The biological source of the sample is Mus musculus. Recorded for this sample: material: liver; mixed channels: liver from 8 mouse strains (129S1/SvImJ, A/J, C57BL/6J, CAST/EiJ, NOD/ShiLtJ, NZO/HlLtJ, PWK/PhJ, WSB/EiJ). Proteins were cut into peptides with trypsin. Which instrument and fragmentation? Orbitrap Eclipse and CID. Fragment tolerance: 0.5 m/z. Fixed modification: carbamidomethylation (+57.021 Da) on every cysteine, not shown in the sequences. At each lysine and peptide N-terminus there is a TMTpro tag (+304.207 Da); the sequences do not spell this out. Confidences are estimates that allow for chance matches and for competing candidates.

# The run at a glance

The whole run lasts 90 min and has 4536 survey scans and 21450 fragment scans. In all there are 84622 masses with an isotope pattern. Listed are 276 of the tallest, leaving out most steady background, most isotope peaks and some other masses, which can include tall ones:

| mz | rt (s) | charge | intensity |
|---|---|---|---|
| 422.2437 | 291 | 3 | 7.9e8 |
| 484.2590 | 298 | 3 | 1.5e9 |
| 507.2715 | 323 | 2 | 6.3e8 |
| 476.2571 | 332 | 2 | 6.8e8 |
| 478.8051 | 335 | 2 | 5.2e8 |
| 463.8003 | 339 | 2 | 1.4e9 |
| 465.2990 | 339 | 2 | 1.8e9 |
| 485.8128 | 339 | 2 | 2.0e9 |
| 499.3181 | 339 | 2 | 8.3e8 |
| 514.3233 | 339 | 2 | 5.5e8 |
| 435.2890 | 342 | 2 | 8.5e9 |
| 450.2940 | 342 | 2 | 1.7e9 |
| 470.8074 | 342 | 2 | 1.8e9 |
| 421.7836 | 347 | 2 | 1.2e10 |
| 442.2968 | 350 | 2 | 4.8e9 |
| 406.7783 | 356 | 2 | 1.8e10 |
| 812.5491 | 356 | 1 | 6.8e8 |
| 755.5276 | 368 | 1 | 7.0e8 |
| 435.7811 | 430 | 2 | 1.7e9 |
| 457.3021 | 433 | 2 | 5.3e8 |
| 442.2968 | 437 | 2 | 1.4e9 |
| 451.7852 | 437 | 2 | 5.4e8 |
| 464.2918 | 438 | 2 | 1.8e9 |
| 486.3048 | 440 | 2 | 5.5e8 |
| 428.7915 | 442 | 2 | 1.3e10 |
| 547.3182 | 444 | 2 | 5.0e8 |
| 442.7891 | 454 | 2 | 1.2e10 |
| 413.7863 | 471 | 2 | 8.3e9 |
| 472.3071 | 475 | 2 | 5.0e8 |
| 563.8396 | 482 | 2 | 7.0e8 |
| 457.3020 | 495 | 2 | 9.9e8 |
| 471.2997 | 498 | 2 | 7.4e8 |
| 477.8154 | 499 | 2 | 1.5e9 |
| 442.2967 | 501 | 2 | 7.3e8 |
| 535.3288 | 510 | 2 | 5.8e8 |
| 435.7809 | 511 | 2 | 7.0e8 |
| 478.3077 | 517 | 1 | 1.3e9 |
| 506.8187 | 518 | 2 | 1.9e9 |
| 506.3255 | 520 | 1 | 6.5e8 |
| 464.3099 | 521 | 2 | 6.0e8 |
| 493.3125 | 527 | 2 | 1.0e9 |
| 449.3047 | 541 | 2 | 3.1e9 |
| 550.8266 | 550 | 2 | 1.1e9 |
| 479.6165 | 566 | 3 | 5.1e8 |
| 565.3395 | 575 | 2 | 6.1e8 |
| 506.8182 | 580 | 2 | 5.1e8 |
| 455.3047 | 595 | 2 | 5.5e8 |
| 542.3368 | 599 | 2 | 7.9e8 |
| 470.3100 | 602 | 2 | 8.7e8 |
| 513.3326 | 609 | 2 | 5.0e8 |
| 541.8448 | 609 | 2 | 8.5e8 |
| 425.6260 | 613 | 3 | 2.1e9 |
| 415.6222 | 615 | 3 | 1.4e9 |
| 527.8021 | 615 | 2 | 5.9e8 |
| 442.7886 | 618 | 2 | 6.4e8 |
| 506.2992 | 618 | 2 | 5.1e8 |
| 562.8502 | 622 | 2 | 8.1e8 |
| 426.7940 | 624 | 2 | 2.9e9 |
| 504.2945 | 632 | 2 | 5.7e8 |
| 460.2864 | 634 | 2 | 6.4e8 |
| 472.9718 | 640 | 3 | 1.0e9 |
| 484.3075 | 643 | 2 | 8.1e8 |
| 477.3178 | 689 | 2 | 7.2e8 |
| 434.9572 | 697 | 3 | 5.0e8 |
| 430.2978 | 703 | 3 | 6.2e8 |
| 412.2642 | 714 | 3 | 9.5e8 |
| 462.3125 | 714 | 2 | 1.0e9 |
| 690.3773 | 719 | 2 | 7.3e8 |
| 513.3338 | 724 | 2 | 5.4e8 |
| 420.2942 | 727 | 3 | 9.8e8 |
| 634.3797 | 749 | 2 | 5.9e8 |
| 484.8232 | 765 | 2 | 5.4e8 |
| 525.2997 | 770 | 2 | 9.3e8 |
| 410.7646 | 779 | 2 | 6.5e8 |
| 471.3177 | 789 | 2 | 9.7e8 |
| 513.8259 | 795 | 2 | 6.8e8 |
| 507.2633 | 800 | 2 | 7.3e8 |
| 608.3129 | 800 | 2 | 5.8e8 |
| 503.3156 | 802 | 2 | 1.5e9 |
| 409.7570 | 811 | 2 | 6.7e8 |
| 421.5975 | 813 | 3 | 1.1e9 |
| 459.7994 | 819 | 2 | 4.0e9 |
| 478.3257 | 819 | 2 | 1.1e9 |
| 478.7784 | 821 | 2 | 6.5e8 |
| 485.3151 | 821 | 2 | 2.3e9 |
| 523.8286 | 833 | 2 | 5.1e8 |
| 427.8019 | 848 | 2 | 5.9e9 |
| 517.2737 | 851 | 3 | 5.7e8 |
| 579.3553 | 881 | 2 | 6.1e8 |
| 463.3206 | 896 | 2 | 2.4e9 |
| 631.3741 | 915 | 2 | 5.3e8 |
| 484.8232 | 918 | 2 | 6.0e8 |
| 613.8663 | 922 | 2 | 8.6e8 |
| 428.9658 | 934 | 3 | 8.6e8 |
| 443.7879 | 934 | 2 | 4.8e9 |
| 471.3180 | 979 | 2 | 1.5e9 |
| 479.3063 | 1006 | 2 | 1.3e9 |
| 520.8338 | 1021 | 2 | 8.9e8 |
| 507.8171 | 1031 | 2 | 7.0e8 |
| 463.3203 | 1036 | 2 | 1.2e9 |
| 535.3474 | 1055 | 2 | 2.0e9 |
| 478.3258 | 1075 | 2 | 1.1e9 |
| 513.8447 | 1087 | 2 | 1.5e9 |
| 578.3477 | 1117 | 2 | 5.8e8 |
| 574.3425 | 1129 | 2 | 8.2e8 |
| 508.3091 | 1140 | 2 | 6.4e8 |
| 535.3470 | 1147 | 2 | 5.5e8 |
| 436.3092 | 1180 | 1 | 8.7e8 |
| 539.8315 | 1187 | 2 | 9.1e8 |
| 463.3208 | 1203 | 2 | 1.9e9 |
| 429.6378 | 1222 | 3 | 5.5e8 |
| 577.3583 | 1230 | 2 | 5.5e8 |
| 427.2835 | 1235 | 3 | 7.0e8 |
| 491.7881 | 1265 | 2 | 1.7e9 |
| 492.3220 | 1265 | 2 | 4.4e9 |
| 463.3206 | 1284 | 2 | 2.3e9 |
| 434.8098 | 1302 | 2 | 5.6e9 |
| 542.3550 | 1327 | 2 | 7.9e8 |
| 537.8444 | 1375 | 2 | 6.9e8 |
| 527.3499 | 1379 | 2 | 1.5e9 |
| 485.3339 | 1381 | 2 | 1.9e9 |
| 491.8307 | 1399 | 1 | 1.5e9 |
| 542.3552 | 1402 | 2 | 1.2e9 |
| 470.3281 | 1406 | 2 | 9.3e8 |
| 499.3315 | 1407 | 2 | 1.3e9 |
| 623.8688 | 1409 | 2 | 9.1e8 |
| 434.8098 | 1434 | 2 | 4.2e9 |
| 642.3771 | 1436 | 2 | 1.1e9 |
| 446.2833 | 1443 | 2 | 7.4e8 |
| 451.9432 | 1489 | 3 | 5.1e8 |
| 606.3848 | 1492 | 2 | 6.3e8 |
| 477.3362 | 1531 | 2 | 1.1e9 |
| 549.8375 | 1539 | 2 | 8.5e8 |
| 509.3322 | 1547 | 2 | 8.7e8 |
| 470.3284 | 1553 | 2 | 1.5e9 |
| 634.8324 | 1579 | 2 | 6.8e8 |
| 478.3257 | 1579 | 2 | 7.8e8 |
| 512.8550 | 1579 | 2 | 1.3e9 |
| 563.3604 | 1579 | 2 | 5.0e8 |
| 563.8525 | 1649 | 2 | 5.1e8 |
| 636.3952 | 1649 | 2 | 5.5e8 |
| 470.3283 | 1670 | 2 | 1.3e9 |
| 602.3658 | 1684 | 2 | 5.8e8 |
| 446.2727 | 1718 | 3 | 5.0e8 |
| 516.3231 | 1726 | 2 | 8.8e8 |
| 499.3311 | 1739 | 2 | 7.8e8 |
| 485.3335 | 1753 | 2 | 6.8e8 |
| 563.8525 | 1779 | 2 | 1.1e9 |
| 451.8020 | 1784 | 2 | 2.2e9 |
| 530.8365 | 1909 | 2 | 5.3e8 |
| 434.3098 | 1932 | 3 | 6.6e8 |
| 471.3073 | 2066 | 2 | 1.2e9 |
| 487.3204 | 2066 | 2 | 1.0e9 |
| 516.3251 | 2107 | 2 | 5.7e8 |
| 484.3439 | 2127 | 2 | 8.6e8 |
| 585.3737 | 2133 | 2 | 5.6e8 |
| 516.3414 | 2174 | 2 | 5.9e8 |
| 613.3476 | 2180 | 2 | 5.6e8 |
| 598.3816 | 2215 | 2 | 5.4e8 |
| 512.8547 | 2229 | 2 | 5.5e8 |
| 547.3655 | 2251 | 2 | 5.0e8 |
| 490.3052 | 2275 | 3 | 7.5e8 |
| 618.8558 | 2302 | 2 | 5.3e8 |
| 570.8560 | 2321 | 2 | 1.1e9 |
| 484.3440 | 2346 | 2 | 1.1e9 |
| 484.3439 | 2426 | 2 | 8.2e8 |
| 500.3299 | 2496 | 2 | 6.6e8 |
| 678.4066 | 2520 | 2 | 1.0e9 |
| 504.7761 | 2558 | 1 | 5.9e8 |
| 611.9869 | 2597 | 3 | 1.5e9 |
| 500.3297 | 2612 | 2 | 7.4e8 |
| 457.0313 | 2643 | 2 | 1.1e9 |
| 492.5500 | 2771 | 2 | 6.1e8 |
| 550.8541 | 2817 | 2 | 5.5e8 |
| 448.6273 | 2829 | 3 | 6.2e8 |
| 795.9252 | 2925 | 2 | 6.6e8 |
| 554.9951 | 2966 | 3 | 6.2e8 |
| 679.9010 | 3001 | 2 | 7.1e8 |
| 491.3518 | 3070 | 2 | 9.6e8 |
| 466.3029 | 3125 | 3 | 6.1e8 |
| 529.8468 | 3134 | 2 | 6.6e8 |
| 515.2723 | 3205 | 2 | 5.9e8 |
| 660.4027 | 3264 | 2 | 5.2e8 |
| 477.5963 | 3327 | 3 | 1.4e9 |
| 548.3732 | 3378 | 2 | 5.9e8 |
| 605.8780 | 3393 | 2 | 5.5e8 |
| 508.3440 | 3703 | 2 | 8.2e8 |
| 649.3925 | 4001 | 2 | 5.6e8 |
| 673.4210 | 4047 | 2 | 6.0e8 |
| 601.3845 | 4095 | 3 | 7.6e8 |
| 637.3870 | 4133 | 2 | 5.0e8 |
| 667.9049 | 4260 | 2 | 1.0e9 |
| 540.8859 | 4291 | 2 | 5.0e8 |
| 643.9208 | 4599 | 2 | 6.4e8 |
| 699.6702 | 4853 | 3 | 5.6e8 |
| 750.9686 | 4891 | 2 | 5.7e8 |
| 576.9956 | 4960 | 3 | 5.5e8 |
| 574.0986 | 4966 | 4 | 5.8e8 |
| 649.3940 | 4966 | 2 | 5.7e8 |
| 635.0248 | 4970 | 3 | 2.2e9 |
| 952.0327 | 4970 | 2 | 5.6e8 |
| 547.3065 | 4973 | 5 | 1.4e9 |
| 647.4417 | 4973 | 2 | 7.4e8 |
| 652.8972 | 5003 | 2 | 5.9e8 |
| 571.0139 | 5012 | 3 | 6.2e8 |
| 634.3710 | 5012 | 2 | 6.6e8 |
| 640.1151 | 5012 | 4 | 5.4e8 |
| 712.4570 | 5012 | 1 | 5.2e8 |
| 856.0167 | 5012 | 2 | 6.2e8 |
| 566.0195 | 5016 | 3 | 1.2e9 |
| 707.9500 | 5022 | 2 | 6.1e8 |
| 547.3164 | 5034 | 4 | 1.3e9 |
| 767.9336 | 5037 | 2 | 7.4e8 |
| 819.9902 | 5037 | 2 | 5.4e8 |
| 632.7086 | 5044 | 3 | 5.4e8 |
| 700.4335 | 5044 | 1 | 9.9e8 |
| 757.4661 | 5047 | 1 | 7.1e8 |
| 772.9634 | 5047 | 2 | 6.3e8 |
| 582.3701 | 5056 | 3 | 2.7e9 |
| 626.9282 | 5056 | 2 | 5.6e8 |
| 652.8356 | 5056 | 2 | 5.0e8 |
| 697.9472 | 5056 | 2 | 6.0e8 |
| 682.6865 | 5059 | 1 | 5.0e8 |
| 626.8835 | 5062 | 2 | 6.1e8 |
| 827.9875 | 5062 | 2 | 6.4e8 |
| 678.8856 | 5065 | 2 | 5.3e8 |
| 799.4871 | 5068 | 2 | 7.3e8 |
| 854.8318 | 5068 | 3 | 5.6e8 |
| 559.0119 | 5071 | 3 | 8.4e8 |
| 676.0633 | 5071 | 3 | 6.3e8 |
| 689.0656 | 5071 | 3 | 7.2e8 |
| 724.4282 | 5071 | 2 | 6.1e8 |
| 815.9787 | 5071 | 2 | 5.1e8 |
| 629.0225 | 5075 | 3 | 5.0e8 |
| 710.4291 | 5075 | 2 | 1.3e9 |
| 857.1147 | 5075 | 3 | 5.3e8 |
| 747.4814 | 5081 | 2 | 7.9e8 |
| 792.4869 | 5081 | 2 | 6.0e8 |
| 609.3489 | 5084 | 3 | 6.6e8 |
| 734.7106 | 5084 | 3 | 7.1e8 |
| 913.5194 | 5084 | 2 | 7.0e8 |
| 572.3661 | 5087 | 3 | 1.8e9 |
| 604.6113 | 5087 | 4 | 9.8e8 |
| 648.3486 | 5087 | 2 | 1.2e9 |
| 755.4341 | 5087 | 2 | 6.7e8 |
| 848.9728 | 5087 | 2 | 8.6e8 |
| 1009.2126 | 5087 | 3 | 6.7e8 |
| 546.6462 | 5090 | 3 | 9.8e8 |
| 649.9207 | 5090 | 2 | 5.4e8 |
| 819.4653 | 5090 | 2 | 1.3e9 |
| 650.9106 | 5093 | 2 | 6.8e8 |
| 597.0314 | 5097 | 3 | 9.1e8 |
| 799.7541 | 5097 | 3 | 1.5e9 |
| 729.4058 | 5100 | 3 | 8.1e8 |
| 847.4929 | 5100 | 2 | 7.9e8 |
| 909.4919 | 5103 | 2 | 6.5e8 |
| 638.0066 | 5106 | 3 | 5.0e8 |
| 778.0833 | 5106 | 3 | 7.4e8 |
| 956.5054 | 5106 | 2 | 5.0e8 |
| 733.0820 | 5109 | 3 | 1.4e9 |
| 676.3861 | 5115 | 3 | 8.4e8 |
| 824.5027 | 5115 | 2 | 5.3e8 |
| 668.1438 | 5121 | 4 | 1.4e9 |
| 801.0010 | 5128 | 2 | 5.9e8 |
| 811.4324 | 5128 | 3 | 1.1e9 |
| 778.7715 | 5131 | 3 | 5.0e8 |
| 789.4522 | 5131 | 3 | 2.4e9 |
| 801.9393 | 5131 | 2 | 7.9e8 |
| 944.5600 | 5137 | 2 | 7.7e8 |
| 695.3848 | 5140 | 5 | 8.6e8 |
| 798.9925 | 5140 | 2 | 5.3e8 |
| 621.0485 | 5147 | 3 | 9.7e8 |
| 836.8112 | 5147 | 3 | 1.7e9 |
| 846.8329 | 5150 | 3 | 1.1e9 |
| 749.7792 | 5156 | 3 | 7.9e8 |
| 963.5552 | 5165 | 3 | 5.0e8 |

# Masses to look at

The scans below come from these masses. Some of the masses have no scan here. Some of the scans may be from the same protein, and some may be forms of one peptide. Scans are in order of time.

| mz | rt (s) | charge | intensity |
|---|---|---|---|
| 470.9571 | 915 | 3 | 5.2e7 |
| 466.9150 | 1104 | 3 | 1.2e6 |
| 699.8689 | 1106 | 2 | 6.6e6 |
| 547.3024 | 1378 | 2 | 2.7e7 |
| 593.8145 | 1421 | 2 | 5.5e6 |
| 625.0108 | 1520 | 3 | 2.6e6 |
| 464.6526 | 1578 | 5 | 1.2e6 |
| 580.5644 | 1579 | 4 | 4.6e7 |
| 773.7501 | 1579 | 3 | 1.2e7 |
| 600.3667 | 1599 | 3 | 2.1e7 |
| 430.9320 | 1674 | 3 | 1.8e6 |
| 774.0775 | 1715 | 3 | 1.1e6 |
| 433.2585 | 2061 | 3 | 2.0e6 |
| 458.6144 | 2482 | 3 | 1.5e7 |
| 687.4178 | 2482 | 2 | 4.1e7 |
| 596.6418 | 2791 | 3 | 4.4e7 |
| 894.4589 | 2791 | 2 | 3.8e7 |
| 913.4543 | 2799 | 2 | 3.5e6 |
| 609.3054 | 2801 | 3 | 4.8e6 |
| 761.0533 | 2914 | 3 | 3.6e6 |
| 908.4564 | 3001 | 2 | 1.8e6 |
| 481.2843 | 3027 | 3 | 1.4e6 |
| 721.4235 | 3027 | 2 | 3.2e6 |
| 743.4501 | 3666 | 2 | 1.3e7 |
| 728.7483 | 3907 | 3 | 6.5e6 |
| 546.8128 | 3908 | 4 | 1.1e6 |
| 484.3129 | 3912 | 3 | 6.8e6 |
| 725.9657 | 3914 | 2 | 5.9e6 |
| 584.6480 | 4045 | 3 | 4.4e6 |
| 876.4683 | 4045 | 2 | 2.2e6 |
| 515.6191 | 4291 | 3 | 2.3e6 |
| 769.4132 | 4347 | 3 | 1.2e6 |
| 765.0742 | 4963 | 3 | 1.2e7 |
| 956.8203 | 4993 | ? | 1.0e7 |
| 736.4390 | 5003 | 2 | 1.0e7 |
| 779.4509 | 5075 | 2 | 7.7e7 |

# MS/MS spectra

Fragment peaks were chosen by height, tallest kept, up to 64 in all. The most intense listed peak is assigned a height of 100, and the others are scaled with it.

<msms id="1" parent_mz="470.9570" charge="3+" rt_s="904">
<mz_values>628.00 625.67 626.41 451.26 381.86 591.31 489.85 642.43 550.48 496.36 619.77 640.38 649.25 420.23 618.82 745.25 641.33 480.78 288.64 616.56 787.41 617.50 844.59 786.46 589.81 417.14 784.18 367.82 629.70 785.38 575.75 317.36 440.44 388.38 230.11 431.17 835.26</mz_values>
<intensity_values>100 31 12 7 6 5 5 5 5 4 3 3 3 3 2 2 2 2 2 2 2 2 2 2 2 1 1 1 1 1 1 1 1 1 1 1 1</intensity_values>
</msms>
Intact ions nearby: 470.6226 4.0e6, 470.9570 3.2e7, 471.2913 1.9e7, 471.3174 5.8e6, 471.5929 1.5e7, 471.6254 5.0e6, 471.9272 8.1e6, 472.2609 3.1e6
Peaks accounted for: {"y1 +K": 451.26, "y2 +V": 550.48, "y3 +V": 649.25, "y6++ +RGE": 496.36, "b1 +D": 420.23, "b2++ +R": 288.64, "b4++ +GE": 381.86, "b6++ +VV": 480.78}
Candidates, best first:
1. DRGEVVK, probability 90%
Protein: Acyl-coenzyme A synthetase ACSM1, mitochondrial (Acsm1, Q91VA0)

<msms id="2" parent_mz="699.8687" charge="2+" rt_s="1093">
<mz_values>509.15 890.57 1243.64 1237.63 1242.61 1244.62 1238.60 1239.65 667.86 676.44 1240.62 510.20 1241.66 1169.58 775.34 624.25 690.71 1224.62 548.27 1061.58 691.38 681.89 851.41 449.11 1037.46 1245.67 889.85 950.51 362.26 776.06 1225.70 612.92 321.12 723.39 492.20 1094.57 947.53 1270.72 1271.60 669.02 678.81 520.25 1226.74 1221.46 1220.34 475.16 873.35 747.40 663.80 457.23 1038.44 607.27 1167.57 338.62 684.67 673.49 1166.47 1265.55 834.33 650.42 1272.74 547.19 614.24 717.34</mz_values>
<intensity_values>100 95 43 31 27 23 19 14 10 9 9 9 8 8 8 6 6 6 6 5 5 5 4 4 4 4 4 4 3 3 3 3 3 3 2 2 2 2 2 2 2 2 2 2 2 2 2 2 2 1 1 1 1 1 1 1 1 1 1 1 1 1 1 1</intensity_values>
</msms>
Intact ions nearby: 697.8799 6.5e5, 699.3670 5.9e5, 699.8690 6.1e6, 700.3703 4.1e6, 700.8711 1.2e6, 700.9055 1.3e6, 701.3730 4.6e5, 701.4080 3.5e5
Peaks accounted for: {"y4": 509.15, "y5 +D": 624.25, "y6 +V": 723.39, "y7 +Q": 851.41, "y8 +V": 950.51, "y9 +S": 1037.46, "b1 +G": 362.26, "b2 +S": 449.11, "b3 +V": 548.27, "b4 +Q": 676.44, "b5 +V": 775.34, "b6 +D": 890.57, "b7 +G": 947.53, "b8 +N": 1061.58, "b9 +Y": 1224.62, "y2-NH3": 321.12, "y4-NH3": 492.20, "y4 iso1": 510.20, "y9 iso1": 1038.44, "b9 iso1": 1225.70}
Candidates, best first:
1. GSVQVDGNYR, probability 99%
Protein: Cytochrome P450 4A10 (Cyp4a10, O88833)

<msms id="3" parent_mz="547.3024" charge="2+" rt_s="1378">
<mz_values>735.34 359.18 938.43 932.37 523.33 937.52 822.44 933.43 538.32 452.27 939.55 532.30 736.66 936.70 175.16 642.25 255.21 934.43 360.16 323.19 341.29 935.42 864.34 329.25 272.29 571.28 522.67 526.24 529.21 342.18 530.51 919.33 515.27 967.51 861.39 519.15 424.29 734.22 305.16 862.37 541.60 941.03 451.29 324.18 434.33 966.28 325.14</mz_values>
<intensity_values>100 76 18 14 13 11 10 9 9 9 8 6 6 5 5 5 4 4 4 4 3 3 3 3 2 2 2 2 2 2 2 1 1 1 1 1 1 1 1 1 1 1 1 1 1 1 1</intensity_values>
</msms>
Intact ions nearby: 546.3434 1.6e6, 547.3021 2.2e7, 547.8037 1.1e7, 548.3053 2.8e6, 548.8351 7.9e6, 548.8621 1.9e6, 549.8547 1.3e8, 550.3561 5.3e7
Peaks accounted for: {"y1 +R": 175.16, "y2 +P": 272.29, "y3 +S": 359.18, "y5 +PD": 571.28, "y6 +A": 642.25, "b1 +F": 452.27, "b2 +A": 523.33, "b4 +PD": 735.34, "b5 +S": 822.44, "y2-NH3": 255.21, "y3-H2O": 341.29, "prec-H2O++": 538.32, "y3 iso1": 360.16}
Candidates, best first:
1. FAPDSPR, probability 95%
Protein: Cytochrome P450 4A10 (Cyp4a10, O88833)

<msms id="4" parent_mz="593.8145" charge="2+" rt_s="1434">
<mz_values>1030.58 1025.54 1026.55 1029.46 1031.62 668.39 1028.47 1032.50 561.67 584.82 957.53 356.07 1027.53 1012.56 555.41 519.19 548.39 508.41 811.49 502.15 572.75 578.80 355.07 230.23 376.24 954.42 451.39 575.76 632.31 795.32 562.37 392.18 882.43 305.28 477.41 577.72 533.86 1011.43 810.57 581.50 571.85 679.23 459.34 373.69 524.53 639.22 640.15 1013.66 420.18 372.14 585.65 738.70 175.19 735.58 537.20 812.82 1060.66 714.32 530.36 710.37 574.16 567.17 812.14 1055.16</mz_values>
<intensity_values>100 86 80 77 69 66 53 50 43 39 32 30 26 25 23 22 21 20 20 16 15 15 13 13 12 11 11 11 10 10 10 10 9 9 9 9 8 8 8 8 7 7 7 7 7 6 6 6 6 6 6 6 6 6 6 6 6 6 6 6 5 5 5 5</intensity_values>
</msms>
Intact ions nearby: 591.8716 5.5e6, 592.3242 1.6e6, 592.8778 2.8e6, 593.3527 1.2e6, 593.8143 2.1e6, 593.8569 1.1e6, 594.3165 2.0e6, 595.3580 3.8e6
Peaks accounted for: {"y1 +R": 175.19, "y4 +PSC": 519.19, "y5 +I": 632.31, "y6 +Y": 795.32, "b1 +S": 392.18, "b2 +Y": 555.41, "b3 +I": 668.39, "b6 +PSC": 1012.56, "y4-NH3": 502.15, "b2-H2O": 537.20, "prec-H2O++": 584.82, "b6 iso1": 1013.66}
Candidates, best first:
1. SYIPSCR, probability 85%
Protein: Acyl-coenzyme A synthetase ACSM1, mitochondrial (Acsm1, Q91VA0)

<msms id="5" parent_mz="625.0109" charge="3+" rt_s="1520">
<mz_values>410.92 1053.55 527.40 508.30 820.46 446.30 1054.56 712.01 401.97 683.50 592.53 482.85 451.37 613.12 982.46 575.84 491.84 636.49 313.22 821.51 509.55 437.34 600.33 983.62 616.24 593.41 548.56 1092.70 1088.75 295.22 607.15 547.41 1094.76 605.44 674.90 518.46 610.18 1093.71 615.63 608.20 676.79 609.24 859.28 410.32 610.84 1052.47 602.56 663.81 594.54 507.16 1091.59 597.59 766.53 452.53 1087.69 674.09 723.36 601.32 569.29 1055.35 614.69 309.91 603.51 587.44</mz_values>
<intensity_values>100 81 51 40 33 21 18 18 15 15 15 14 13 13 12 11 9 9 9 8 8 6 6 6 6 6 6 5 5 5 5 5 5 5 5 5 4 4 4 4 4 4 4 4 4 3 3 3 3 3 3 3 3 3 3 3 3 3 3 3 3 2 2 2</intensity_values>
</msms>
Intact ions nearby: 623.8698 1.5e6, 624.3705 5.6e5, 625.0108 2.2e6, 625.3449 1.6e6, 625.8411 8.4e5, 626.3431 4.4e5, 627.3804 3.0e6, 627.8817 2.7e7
Peaks accounted for: {"y1 +K": 451.37, "y2 +G": 508.30, "y3 +Q": 636.49, "y4 +S": 723.36, "y5 +P": 820.46, "y5++": 410.92, "y6++ +A": 446.30, "b3 +SLS": 592.53, "b5 +SS": 766.53, "b7 +SE": 982.46, "b7++": 491.84, "b8 +A": 1053.55, "b8++": 527.40, "b9++ +P": 575.84, "b11++ +SQ": 683.50, "b12++ +G": 712.01, "b7-H2O++": 482.85, "y1 iso1": 452.53, "b3 iso1": 593.41, "y5 iso1": 821.51, "b7 iso1": 983.62, "b8 iso1": 1054.56}
Candidates, best first:
1. SLSSSSEAPSQGK, probability 99%
Protein: Enoyl-CoA delta isomerase 2 (Eci2, Q9WUR2) (or a close relative)

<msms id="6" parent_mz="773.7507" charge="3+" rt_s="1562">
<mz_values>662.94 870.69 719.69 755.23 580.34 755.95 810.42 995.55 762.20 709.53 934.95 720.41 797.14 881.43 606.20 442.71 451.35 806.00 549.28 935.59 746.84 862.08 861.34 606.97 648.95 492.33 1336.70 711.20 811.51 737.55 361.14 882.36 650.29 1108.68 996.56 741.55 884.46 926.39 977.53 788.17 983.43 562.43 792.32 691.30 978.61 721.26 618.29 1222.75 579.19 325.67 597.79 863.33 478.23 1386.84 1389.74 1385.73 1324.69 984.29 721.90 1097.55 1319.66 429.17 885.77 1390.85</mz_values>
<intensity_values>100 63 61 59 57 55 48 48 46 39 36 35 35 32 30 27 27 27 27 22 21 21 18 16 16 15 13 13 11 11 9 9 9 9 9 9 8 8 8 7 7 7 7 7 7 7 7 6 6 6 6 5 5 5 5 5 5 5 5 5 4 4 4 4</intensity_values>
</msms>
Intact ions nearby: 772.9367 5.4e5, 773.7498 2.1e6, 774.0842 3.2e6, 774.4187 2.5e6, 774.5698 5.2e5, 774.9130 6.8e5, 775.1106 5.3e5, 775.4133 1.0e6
Peaks accounted for: {"y1 +K": 451.35, "y2 +E": 580.34, "y3 +E": 709.53, "y4 +T": 810.42, "y5 +A": 881.43, "y6 +N": 995.55, "y7 +L": 1108.68, "y8 +N": 1222.75, "y9 +N": 1336.70, "b3 +HHA": 650.29, "b3++": 325.67, "b5 +AY": 884.46, "b5++": 442.71, "b6 +V": 983.43, "b6++": 492.33, "b7 +N": 1097.55, "b7++": 549.28, "b8++ +N": 606.20, "b9 +L": 1324.69, "b9++": 662.94, "b10++ +N": 719.69, "b11++ +A": 755.23, "b12++ +T": 806.00, "b13++ +E": 870.69, "b14++ +E": 934.95, "y2-H2O": 562.43, "y6-H2O": 977.53, "y9-NH3": 1319.66, "b12-H2O++": 797.14, "b10-H2O++ or b10-NH3++": 711.20, "b11-H2O++ or b11-NH3++": 746.84, "y4 iso1": 811.51, "y5 iso1": 882.36, "b6 iso1": 984.29, "y6 iso1": 996.56}
Candidates, best first:
1. HHAAYVNNLNATEEK, probability 99%
Protein: Superoxide dismutase [Mn], mitochondrial (Sod2, P09671)

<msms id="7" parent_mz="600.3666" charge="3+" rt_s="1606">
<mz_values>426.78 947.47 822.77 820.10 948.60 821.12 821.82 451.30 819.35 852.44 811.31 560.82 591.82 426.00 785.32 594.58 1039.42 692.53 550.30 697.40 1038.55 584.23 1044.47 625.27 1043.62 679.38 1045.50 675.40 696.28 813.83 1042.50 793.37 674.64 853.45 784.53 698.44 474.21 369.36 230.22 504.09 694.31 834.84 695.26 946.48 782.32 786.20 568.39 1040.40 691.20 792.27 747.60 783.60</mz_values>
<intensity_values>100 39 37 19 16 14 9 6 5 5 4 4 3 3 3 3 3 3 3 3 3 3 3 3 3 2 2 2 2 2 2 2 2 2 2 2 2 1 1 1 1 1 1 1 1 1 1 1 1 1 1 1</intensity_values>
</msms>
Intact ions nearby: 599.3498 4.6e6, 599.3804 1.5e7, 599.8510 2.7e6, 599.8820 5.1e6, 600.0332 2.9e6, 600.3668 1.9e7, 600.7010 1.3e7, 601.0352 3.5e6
Peaks accounted for: {"y1 +K": 451.30, "y2 +V": 550.30, "y3 +E": 679.38, "y5++ +GN": 426.00, "y6 +P": 947.47, "b2 +KD": 852.44, "b2++": 426.78, "b5++ +PGN": 560.82, "b6++ +E": 625.27, "y7-H2O": 1044.47, "prec-H2O+++": 594.58, "b2 iso1": 853.45, "y6 iso1": 948.60}
Candidates, best first:
1. KDPGNEVK, probability 99%
Protein: Enoyl-CoA delta isomerase 2 (Eci2, Q9WUR2)

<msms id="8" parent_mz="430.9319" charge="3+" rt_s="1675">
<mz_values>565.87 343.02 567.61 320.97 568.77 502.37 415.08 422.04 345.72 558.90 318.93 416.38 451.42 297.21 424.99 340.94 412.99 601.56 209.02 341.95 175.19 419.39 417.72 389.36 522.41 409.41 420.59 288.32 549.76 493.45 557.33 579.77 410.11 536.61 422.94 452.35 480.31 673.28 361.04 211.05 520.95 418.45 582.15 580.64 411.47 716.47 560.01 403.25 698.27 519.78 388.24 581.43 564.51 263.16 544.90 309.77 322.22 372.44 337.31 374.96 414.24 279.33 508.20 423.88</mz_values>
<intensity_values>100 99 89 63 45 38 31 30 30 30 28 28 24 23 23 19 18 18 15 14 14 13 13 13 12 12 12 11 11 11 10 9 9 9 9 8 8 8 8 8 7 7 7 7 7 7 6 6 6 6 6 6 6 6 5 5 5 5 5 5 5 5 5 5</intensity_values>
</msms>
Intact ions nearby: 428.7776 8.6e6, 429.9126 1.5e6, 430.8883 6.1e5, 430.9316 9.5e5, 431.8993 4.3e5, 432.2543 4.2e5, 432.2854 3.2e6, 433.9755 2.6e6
Peaks accounted for: {"y1 +R": 175.19, "y2 +L": 288.32, "y3 +T": 389.36, "y5 +VI": 601.56, "y6 +D": 716.47, "b1 +N": 419.39, "b3++ +RD": 345.72, "b7++": 558.90, "b6-H2O++": 493.45, "b6++ or y4": 502.37, "prec-H2O+++": 424.99}
Candidates, best first:
1. NRDVITLR, probability 99%
Protein: START domain-containing protein 10 (Stard10, Q9JMD3)

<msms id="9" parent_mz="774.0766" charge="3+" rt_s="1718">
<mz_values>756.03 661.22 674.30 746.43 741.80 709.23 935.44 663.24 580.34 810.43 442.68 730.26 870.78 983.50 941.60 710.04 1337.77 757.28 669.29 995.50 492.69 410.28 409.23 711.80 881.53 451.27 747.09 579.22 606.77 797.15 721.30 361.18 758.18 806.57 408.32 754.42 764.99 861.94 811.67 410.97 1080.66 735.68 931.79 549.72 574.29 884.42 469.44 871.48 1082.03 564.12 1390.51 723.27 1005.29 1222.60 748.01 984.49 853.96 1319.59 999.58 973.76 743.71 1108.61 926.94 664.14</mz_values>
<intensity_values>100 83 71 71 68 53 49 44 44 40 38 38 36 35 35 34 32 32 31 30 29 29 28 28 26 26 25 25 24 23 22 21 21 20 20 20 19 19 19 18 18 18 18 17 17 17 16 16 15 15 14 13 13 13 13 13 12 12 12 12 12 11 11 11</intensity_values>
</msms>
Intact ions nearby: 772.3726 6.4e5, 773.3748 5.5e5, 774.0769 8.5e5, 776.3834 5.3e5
Compared with scan 6, this peptide measures about 0.98 Da heavier. Shared peaks include scan 6's y1, y2, y3, y4, y5, y6, y7 and y8.
Peaks accounted for: {"y1 +K": 451.27, "y2 +E": 580.34, "y3 +E": 709.23, "y4 +T": 810.43, "y5 +A": 881.53, "y6 +N": 995.50, "y7 +L": 1108.61, "y8 +N": 1222.60, "y9 +N[Deamidated]": 1337.77, "y9++": 669.29, "b2 +HH": 579.22, "b4 +AA": 721.30, "b5 +Y": 884.42, "b6 +V": 983.50, "b7++ +N[Deamidated]": 549.72, "b8++ +N": 606.77, "b9++ +L": 663.24, "b11++ +NA": 756.03, "b12++ +T": 806.57, "b13++ +E": 870.78, "b14++ +E": 935.44, "b11-H2O++": 747.09, "b13-H2O++": 861.94, "b5++ or b9+++": 442.68, "b6 iso1": 984.49}
Candidates, best first:
1. HHAAYVN[Deamidated]NLNATEEK, probability 80%
2. HHAAYVNN[Deamidated]LNATEEK, probability 15%
Same sequence; the site is what is uncertain.
Protein: Superoxide dismutase [Mn], mitochondrial (Sod2, P09671)

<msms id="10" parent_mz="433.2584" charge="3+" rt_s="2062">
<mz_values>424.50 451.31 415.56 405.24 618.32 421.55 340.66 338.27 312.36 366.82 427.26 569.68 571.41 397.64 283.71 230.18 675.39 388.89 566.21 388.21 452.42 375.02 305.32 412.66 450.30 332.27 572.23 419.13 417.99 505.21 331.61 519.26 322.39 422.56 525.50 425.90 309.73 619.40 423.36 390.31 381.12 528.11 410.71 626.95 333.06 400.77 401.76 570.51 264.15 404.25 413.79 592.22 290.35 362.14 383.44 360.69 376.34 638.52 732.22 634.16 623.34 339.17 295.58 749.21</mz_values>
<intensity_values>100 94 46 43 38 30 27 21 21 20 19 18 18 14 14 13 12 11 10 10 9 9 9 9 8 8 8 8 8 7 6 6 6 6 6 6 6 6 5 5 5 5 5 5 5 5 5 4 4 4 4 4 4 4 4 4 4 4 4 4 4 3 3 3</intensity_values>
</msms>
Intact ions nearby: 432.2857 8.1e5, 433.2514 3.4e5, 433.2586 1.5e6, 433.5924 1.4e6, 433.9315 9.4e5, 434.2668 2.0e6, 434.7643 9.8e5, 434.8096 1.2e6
Peaks accounted for: {"y1 +K": 451.31, "y2 +D": 566.21, "y2++": 283.71, "y3 +G": 623.34, "y3++": 312.36, "y4++ +G": 340.66, "b1 +V": 404.25, "b2 +D": 519.26, "b3 +V": 618.32, "b4 +G": 675.39, "b4++": 338.27, "b5++ +G": 366.82, "b6++ +D": 424.50, "b6-H2O++": 415.56, "prec-H2O+++": 427.26, "y1 iso1": 452.42, "b3 iso1": 619.40}
Candidates, best first:
1. VDVGGDK, probability 99%
Protein: Cystatin-B (Cstb, Q62426)

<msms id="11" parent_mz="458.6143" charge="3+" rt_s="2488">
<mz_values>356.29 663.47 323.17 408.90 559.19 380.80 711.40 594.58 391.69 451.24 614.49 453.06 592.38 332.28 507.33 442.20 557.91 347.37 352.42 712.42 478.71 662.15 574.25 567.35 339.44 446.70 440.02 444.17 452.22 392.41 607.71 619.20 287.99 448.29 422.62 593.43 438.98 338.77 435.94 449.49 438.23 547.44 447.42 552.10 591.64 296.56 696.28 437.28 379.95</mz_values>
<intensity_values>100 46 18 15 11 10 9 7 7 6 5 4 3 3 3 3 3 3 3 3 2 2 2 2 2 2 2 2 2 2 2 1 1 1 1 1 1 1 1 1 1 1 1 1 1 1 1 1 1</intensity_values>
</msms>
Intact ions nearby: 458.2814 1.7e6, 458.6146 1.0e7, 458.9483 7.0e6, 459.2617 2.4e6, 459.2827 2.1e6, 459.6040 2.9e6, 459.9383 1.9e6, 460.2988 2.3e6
Peaks accounted for: {"y1 +K": 451.24, "y2 +Y": 614.49, "y3 +P": 711.40, "y3++": 356.29, "y4++ +A": 391.69, "y5++ +T": 442.20, "b3 +SVT": 592.38, "b4 +A": 663.47, "b4++": 332.28, "b5++ +P": 380.80, "b4-H2O++": 323.17, "y1 iso1": 452.22, "b3 iso1": 593.43, "y3 iso1": 712.42}
Candidates, best first:
1. SVTAPYK, probability 99%
Protein: Acyl-coenzyme A synthetase ACSM1, mitochondrial (Acsm1, Q91VA0) (or a close relative)

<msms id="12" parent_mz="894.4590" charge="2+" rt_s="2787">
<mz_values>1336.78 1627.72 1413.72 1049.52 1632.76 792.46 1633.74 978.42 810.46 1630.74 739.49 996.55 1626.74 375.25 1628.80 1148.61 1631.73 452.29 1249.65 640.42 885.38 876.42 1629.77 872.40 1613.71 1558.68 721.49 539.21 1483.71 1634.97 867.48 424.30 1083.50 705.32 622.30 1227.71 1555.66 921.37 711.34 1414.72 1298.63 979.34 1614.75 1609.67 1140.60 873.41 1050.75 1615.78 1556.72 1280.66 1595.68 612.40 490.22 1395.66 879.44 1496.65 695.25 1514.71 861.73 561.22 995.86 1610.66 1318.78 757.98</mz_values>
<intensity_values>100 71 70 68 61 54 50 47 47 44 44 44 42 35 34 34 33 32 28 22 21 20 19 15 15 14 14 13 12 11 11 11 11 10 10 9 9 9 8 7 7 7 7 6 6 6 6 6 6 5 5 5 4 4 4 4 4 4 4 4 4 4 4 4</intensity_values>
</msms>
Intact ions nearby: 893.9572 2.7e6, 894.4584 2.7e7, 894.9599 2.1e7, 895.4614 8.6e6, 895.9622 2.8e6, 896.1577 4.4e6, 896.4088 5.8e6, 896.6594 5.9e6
Peaks accounted for: {"y3 +TVR": 375.25, "y4 +D": 490.22, "y5 +A": 561.22, "y7 +GS": 705.32, "y8 +S": 792.46, "y9 +E": 921.37, "y10 +G": 978.42, "y11 +A": 1049.52, "y12 +V": 1148.61, "y13 +T": 1249.65, "y14 +S": 1336.78, "b1 +F": 452.29, "b2 +S": 539.21, "b3 +T": 640.42, "b4 +V": 739.49, "b5 +A": 810.46, "b6 +G": 867.48, "b7 +E": 996.55, "b8 +S": 1083.50, "b9 +G": 1140.60, "b10 +S": 1227.71, "b11 +A": 1298.63, "b12 +D": 1413.72, "b13 +T": 1514.71, "b14 +V": 1613.71, "y14-H2O": 1318.78, "b3-H2O": 622.30, "b4-H2O": 721.49, "b11-H2O": 1280.66, "b12-H2O": 1395.66, "b13-H2O": 1496.65, "b14-H2O": 1595.68, "a1": 424.30, "a3": 612.40, "a4": 711.34, "prec-H2O++": 885.38, "y10 iso1": 979.34, "b12 iso1": 1414.72, "b14 iso1": 1614.75}
Candidates, best first:
1. FSTVAGESGSADTVR, probability 99%
Protein: a variant or close relative of Catalase (Cat, P24270)

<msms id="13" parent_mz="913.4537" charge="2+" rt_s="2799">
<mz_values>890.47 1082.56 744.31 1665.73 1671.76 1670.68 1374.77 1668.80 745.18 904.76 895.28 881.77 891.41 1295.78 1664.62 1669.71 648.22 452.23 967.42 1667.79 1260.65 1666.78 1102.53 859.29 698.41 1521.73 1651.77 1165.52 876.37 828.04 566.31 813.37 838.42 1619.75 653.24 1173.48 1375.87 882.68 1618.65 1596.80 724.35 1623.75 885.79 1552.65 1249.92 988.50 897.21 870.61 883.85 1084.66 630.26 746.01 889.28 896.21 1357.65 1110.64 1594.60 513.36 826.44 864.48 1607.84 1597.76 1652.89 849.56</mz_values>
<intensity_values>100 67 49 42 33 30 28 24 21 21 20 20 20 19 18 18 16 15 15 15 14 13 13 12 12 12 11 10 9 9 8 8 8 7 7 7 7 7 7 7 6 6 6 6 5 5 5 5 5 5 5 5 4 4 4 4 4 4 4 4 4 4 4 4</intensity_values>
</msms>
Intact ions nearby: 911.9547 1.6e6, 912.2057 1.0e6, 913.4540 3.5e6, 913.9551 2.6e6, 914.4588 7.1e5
Peaks accounted for: {"y5": 630.26, "y6 +N": 744.31, "y7 +D": 859.29, "y8 +E": 988.50, "y9 +N": 1102.53, "y10 +A": 1173.48, "y11 +S": 1260.65, "y12 +N": 1374.77, "b1 +F": 452.23, "b2 +N": 566.31, "b3 +S": 653.24, "b4 +A": 724.35, "b5 +N": 838.42, "b6 +E": 967.42, "b7 +D": 1082.56, "b9 +NV": 1295.78, "b11 +T[Formyl]Q": 1552.65, "b12 +V": 1651.77, "y4-H2O": 513.36, "y9-H2O": 1084.66, "y12-NH3": 1357.65, "a12": 1623.75, "prec-H2O++": 904.76, "y6 iso1": 745.18, "y12 iso1": 1375.87, "b12 iso1": 1652.89}
Candidates, best first:
1. FNSANEDNVT[Formyl]QVR, probability 85%
Protein: Catalase (Cat, P24270)

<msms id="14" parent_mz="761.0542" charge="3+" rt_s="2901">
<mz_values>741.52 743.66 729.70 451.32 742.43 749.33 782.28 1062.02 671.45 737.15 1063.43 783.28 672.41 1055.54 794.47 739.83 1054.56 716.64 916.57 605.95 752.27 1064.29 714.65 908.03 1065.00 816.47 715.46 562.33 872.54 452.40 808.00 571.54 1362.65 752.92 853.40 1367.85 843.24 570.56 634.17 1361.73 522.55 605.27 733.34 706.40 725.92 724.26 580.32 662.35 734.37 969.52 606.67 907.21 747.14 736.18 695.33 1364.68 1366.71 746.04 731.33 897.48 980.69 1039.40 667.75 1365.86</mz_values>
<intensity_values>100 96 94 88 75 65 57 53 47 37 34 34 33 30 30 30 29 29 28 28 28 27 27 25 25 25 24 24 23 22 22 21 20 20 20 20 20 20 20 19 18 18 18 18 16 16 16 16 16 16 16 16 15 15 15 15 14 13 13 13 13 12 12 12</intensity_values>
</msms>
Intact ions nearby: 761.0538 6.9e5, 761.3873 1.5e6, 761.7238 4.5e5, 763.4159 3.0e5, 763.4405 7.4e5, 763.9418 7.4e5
Peaks accounted for: {"y1 +K": 451.32, "y2 +E": 580.32, "y4 +S[Formyl]S": 782.28, "y5 +A": 853.40, "y8 +GGS": 1054.56, "y9++ +S": 571.54, "b6": 897.48, "b8 +AA": 1039.40, "b12++": 671.45, "b15++ +SAS[Formyl]": 808.00, "b12-H2O++": 662.35, "b14-H2O++": 741.52, "y1 iso1": 452.40, "y4 iso1": 783.28}
Candidates, best first:
1. GTSFEAAATSGGSAS[Formyl]SEK, probability 45%
2. GTSFEAAATSGGSASS[Formyl]EK, probability 40%
Same sequence; the site is what is uncertain.
Protein: Electron transfer flavoprotein subunit alpha, mitochondrial (Etfa, Q99LC5)

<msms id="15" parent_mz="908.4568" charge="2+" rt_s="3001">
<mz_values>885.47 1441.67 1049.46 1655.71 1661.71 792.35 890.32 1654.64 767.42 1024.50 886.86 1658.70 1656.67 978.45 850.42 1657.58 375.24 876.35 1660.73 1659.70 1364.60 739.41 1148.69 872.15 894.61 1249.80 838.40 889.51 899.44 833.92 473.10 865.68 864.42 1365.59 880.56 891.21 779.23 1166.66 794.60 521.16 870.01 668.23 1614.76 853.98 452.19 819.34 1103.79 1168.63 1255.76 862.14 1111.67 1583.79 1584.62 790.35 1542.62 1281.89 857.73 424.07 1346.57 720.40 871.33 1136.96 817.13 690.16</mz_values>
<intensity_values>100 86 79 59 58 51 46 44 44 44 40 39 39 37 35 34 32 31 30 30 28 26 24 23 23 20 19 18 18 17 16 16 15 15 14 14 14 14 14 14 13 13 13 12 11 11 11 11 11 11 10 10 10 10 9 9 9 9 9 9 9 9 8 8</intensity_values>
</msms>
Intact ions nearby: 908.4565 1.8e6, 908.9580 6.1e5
Compared with scan 12, the neutral mass is about 28.00 Da heavier. The peaks in common include scan 12's b1, y3, y8, y10, y11 and y12. Moved by the same mass: that scan's b3 to 668.23, b4 to 767.42, b5 to 838.40, b7 to 1024.50, b8 to 1111.67.
Peaks accounted for: {"y3 +TVR": 375.24, "y8": 792.35, "y10 +GE": 978.45, "y11 +A": 1049.46, "y12 +V": 1148.69, "y14 +S[Formyl]T": 1364.60, "b1 +F": 452.19, "b3 +S[Formyl]T": 668.23, "b4 +V": 767.42, "b5 +A": 838.40, "b7 +GE": 1024.50, "b8 +S": 1111.67, "b9 +G": 1168.63, "b12 +SAD": 1441.67, "b13 +T": 1542.62, "y14-H2O": 1346.57, "a4": 739.41, "prec-H2O++": 899.44, "y14 iso1": 1365.59}
Candidates, best first:
1. FS[Formyl]TVAGESGSADTVR, probability 65%
2. FST[Formyl]VAGESGSADTVR, probability 20%
Same sequence; the site is what is uncertain.
Protein: a variant or close relative of Catalase (Cat, P24270)

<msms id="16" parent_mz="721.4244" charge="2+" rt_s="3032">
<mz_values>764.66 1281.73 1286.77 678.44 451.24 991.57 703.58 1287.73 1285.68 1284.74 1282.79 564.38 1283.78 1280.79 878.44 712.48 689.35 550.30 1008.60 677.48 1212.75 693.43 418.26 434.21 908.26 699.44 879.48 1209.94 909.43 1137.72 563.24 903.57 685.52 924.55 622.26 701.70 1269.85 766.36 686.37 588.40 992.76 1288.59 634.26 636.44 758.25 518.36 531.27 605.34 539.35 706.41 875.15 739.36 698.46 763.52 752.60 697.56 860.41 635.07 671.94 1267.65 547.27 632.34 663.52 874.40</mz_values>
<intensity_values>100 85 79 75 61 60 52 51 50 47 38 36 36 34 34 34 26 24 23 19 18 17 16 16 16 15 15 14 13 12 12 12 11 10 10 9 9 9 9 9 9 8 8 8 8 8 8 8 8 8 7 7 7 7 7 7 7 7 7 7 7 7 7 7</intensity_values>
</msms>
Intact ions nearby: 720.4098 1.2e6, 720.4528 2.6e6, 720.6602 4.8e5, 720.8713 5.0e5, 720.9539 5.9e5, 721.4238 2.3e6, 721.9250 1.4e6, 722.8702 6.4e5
Peaks accounted for: {"y1 +K": 451.24, "y2 +I": 564.38, "y3 +I": 677.48, "y4 +S": 764.66, "y6 +ED": 1008.60, "b1 +E": 434.21, "b2 +E": 563.24, "b3 +D": 678.44, "b5 +SI": 878.44, "b6 +I": 991.57, "b5-H2O": 860.41, "prec-H2O++": 712.48, "b6 iso1": 992.76}
Candidates, best first:
1. EEDSIIK, probability 99%
Protein: Solute carrier family 22, member 30 (Slc22a30, Q96LX3)

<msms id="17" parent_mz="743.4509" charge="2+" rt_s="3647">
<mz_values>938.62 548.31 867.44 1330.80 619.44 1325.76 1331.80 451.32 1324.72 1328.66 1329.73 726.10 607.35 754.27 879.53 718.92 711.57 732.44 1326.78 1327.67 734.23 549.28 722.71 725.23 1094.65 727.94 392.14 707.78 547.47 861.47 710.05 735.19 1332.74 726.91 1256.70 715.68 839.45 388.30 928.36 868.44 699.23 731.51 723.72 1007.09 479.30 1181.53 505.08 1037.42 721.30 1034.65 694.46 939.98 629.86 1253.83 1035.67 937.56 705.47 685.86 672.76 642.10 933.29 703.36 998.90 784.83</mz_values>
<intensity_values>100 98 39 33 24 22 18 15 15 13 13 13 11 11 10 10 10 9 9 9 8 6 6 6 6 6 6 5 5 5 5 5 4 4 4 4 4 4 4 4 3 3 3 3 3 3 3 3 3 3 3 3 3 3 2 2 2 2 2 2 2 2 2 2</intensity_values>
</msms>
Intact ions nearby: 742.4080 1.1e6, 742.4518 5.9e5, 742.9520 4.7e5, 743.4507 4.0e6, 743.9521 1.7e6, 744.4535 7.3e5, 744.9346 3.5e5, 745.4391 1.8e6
Peaks accounted for: {"y2 +PK": 548.31, "y3 +A": 619.44, "y4 +L": 732.44, "y5 +F": 879.53, "y7 +SQ": 1094.65, "b1 +S": 392.14, "b2 +S": 479.30, "b3 +Q": 607.35, "b4 +F": 754.27, "b5 +L": 867.44, "b6 +A": 938.62, "a5": 839.45, "y1 or a2": 451.32, "y2 iso1": 549.28, "b5 iso1": 868.44}
Candidates, best first:
1. SSQFLAPK, probability 99%
Protein: START domain-containing protein 10 (Stard10, Q9JMD3)

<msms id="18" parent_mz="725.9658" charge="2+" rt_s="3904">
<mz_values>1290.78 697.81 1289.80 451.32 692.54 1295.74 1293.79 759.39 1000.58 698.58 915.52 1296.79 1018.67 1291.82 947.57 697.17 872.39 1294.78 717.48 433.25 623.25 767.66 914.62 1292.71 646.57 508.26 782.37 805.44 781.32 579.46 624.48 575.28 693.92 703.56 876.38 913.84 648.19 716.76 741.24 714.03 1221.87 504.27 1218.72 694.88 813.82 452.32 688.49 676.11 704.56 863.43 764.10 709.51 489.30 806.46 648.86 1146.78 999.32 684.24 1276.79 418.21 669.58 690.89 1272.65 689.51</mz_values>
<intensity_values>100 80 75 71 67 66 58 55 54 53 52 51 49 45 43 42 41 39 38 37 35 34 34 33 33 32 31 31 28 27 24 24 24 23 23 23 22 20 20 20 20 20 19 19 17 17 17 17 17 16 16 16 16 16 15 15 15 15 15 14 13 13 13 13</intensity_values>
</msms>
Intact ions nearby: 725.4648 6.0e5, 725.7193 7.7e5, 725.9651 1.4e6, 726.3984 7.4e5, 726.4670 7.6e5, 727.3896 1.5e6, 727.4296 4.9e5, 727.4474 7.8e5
Peaks accounted for: {"y1 +K": 451.32, "y2 +Q": 579.46, "y3 +L": 692.54, "y4 +I": 805.44, "y6 +AA": 947.57, "y7 +A": 1018.67, "b1 +Q": 433.25, "b2 +A": 504.27, "b3 +A": 575.28, "b5 +AI": 759.39, "b6 +L": 872.39, "b7 +Q": 1000.58, "y1 iso1": 452.32, "y4 iso1": 806.46}
Candidates, best first:
1. QAAAILQK, probability 99%
Protein: Putative hydroxypyruvate isomerase (Hyi, Q8R1F5)

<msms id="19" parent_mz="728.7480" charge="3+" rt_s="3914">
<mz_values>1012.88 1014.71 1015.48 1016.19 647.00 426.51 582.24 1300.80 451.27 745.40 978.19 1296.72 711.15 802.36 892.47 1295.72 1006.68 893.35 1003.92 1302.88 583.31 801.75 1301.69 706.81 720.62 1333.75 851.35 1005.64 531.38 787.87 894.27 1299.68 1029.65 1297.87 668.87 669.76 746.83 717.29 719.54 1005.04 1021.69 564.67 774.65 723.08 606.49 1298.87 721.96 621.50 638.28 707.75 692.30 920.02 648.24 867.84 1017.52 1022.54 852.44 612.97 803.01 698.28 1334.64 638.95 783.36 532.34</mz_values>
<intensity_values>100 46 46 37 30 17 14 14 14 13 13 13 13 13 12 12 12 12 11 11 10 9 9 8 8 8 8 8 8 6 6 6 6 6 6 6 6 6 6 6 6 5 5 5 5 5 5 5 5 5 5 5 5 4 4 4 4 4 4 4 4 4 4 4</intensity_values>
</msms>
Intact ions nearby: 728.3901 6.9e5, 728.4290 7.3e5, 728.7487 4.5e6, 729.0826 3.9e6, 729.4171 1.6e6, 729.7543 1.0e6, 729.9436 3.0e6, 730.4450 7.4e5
Peaks accounted for: {"y1 +K": 451.27, "y2 +M": 582.24, "y3 +Y": 745.40, "y4 +F": 892.47, "y5 +E": 1021.69, "y8 +PNT": 1333.75, "b2 +KN": 851.35, "b2++": 426.51, "b6++": 647.00, "b7++ +F": 720.62, "b8++ +Y": 802.36, "b2 iso1": 852.44, "y5 iso1": 1022.54, "y8 iso1": 1334.64}
Candidates, best first:
1. KNPNTEFYMK, probability 99%
Protein: Cytochrome P450 2A5 (Cyp2a5, P20852) (or a close relative)

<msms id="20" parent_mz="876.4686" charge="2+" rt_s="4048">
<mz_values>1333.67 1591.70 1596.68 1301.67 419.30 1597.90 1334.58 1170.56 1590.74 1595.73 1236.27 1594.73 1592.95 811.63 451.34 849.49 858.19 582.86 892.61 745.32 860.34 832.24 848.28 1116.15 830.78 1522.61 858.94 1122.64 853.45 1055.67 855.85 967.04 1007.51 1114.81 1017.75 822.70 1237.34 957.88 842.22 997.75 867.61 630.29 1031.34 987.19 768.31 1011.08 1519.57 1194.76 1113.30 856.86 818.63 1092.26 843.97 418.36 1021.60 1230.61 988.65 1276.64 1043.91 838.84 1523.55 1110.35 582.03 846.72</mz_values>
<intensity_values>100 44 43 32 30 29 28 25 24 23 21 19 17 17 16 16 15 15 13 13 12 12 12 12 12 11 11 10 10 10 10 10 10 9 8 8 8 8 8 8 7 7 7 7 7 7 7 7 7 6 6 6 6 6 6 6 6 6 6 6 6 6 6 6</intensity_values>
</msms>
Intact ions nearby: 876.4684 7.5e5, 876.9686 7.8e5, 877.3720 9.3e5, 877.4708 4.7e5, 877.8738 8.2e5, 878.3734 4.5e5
Compared with scan 19, this peptide measures about 432.30 Da lighter. Recurring here: that scan's y1, y3, y4, y5 and y8. Shifted by that mass: that scan's b2 to 419.30 (b1 here).
Peaks accounted for: {"y1 +K": 451.34, "y3 +YM": 745.32, "y4 +F": 892.61, "y5 +E": 1021.60, "y6 +T": 1122.64, "y8 +PN": 1333.67, "b1 +N": 419.30, "b3 +PN": 630.29, "b5 +TE": 860.34, "b6 +F": 1007.51, "b7 +Y": 1170.56, "b8 +M": 1301.67, "prec-H2O++": 867.61, "y8 iso1": 1334.58}
Candidates, best first:
1. NPNTEFYMK, probability 99%
Protein: Cytochrome P450 2A5 (Cyp2a5, P20852) (or a close relative)

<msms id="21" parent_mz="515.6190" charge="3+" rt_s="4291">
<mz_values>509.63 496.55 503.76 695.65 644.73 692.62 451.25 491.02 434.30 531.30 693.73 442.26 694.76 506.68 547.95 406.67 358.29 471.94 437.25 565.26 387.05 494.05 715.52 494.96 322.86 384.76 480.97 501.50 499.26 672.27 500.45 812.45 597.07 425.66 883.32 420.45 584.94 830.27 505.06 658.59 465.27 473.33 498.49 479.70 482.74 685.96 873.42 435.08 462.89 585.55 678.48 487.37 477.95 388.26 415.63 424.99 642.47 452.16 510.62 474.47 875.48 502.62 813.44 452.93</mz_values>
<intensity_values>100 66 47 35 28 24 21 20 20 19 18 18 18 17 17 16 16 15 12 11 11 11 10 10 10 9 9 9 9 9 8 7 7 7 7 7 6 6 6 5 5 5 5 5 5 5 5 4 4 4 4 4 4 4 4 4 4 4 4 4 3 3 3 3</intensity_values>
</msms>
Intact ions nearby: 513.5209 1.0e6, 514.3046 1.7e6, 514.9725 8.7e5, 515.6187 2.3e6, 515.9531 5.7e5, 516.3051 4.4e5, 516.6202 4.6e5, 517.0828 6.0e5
Peaks accounted for: {"y5": 672.27, "y7 +GT": 830.27, "y8++ +A": 451.25, "b2 +LI": 531.30, "b4 +IA": 715.52, "b6++ +GT": 437.25, "b7++ +S": 480.97, "b7-H2O++": 471.94, "b5++ or y6++": 387.05, "prec-H2O+++": 509.63}
Candidates, best first:
1. LIIAGTSCYSR, probability 99%
Protein: Serine hydroxymethyltransferase, cytosolic (Shmt1, P50431)

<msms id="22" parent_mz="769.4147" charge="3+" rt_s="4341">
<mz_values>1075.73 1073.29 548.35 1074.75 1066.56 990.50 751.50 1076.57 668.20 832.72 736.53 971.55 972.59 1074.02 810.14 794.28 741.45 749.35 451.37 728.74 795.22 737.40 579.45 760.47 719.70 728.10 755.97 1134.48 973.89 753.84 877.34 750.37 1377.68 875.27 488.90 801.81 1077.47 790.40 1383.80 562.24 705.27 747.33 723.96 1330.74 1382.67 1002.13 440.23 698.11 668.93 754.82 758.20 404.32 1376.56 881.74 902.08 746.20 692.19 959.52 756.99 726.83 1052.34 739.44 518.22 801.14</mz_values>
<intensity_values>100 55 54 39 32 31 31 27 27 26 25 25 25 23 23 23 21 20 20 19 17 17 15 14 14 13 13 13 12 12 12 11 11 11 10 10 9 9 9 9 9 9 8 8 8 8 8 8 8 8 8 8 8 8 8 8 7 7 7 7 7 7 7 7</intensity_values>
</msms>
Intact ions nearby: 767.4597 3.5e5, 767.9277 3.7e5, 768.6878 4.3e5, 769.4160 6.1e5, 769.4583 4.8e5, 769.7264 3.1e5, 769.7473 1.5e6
Peaks accounted for: {"y8": 971.55, "y11 +VLF": 1330.74, "y13++ +RD": 801.81, "b4": 705.27, "b6++ +RD": 488.90, "b7 +V": 1075.73, "b13++": 877.34, "b16++ +HLQ": 1066.56, "b6-NH3": 959.52, "b11-H2O++": 736.53, "a3": 548.35, "b7 iso1": 1076.57}
Candidates, best first:
1. AEAERDVLFPGYTHLQR, probability 75%
Protein: Argininosuccinate lyase (Asl, Q91YI0), if the peptide is right

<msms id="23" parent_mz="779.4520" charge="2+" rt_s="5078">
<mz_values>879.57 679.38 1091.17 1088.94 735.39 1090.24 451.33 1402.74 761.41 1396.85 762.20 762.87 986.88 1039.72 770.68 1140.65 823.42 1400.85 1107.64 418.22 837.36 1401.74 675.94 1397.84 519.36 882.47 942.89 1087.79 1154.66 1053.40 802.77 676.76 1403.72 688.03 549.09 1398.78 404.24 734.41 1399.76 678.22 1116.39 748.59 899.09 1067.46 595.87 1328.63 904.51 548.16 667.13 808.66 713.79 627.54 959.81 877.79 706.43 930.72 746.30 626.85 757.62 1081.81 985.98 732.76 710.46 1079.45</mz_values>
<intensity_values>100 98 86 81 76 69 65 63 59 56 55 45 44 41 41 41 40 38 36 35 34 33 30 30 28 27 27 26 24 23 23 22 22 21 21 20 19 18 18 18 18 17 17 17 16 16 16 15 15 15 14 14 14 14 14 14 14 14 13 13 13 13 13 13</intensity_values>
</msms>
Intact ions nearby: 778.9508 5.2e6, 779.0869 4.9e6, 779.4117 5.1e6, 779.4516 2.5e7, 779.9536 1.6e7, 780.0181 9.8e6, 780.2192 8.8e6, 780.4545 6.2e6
Peaks accounted for: {"y1 +K": 451.33, "y5": 823.42, "y8 +AMD": 1140.65, "b1 +I": 418.22, "b4 +AMD": 735.39, "b5 +F": 882.47, "b8 +PGA": 1107.64, "prec-H2O++": 770.68}
Candidates, best first:
1. IAMDFPGAK, probability 65%
Protein: Aminomethyltransferase, mitochondrial (Amt, Q8CFA2), if the peptide is right

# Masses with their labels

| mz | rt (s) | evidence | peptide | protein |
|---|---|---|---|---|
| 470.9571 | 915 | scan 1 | DRGEVVK | Acsm1 |
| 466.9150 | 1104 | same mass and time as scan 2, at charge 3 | GSVQVDGNYR | Cyp4a10 |
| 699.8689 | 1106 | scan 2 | GSVQVDGNYR | Cyp4a10 |
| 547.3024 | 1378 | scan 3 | FAPDSPR | Cyp4a10 |
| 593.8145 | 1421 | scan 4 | SYIPSCR | Acsm1 |
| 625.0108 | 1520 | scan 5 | SLSSSSEAPSQGK | Eci2 (or a close relative) |
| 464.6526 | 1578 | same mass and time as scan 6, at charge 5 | HHAAYVNNLNATEEK | Sod2 |
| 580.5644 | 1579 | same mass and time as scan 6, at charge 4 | HHAAYVNNLNATEEK | Sod2 |
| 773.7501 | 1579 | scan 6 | HHAAYVNNLNATEEK | Sod2 |
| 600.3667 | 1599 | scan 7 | KDPGNEVK | Eci2 |
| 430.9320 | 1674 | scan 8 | NRDVITLR | Stard10 |
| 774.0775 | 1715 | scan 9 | HHAAYVN[Deamidated]NLNATEEK (site uncertain) | Sod2 |
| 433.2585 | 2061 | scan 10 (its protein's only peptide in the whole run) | VDVGGDK | Cstb (rests on one peptide) |
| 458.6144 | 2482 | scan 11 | SVTAPYK | Acsm1 (or a close relative) |
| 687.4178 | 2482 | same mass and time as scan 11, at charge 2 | SVTAPYK | Acsm1 (or a close relative) |
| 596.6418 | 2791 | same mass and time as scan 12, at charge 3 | FSTVAGESGSADTVR | a variant or close relative of Cat |
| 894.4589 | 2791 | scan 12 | FSTVAGESGSADTVR | a variant or close relative of Cat |
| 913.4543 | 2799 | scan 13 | FNSANEDNVT[Formyl]QVR | Cat |
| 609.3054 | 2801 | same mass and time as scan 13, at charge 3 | FNSANEDNVT[Formyl]QVR | Cat |
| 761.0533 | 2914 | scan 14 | GTSFEAAATSGGSAS[Formyl]SEK (site uncertain) | Etfa |
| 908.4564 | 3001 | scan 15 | FS[Formyl]TVAGESGSADTVR (site uncertain) | a variant or close relative of Cat |
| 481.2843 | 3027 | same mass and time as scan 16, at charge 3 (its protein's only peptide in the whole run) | EEDSIIK | Slc22a30 (rests on one peptide) |
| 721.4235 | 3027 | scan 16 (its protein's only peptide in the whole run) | EEDSIIK | Slc22a30 (rests on one peptide) |
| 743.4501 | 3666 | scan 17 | SSQFLAPK | Stard10 |
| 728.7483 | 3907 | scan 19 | KNPNTEFYMK | Cyp2a5 (or a close relative) |
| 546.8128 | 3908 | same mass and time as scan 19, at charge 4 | KNPNTEFYMK | Cyp2a5 (or a close relative) |
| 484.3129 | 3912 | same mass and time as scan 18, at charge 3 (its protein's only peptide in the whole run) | QAAAILQK | Hyi (rests on one peptide) |
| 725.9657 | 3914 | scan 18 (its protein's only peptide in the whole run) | QAAAILQK | Hyi (rests on one peptide) |
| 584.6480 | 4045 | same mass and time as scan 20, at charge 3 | NPNTEFYMK | Cyp2a5 (or a close relative) |
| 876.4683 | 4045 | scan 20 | NPNTEFYMK | Cyp2a5 (or a close relative) |
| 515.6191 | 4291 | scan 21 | LIIAGTSCYSR | Shmt1 |
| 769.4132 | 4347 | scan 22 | AEAERDVLFPGYTHLQR (uncertain) | Asl, if the peptide is right |
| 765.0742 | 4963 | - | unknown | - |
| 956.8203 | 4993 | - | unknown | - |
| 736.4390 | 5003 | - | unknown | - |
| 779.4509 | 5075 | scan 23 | IAMDFPGAK (uncertain) | Amt, if the peptide is right |

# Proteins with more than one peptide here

- Scans 1, 4 and 11: 3 peptides of Acyl-coenzyme A synthetase ACSM1, mitochondrial (Acsm1, Q91VA0). These scans cover residues 242-248, 502-508 and 535-541 of its 573 residues. 1 of the peptides could also come from a close relative.
- Scans 2 and 3: 2 peptides of Cytochrome P450 4A10 (Cyp4a10, O88833). These scans cover residues 205-214 and 435-441 of its 509 residues.
- Scans 5 and 7: 2 peptides of Enoyl-CoA delta isomerase 2 (Eci2, Q9WUR2). These scans cover residues 53-60 and 115-127 of its 391 residues. 1 of the peptides could also come from a close relative.
- Scans 8 and 17: 2 peptides of START domain-containing protein 10 (Stard10, Q9JMD3). These scans cover residues 127-134 and 203-210 of its 291 residues.
- Scans 12, 13 and 15: 2 peptides of Catalase (Cat, P24270) or of its close relatives.
- Scans 19 and 20: 2 peptides of Cytochrome P450 2A5 (Cyp2a5, P20852). These scans cover residues 280-289 of its 494 residues. Each could also come from a close relative.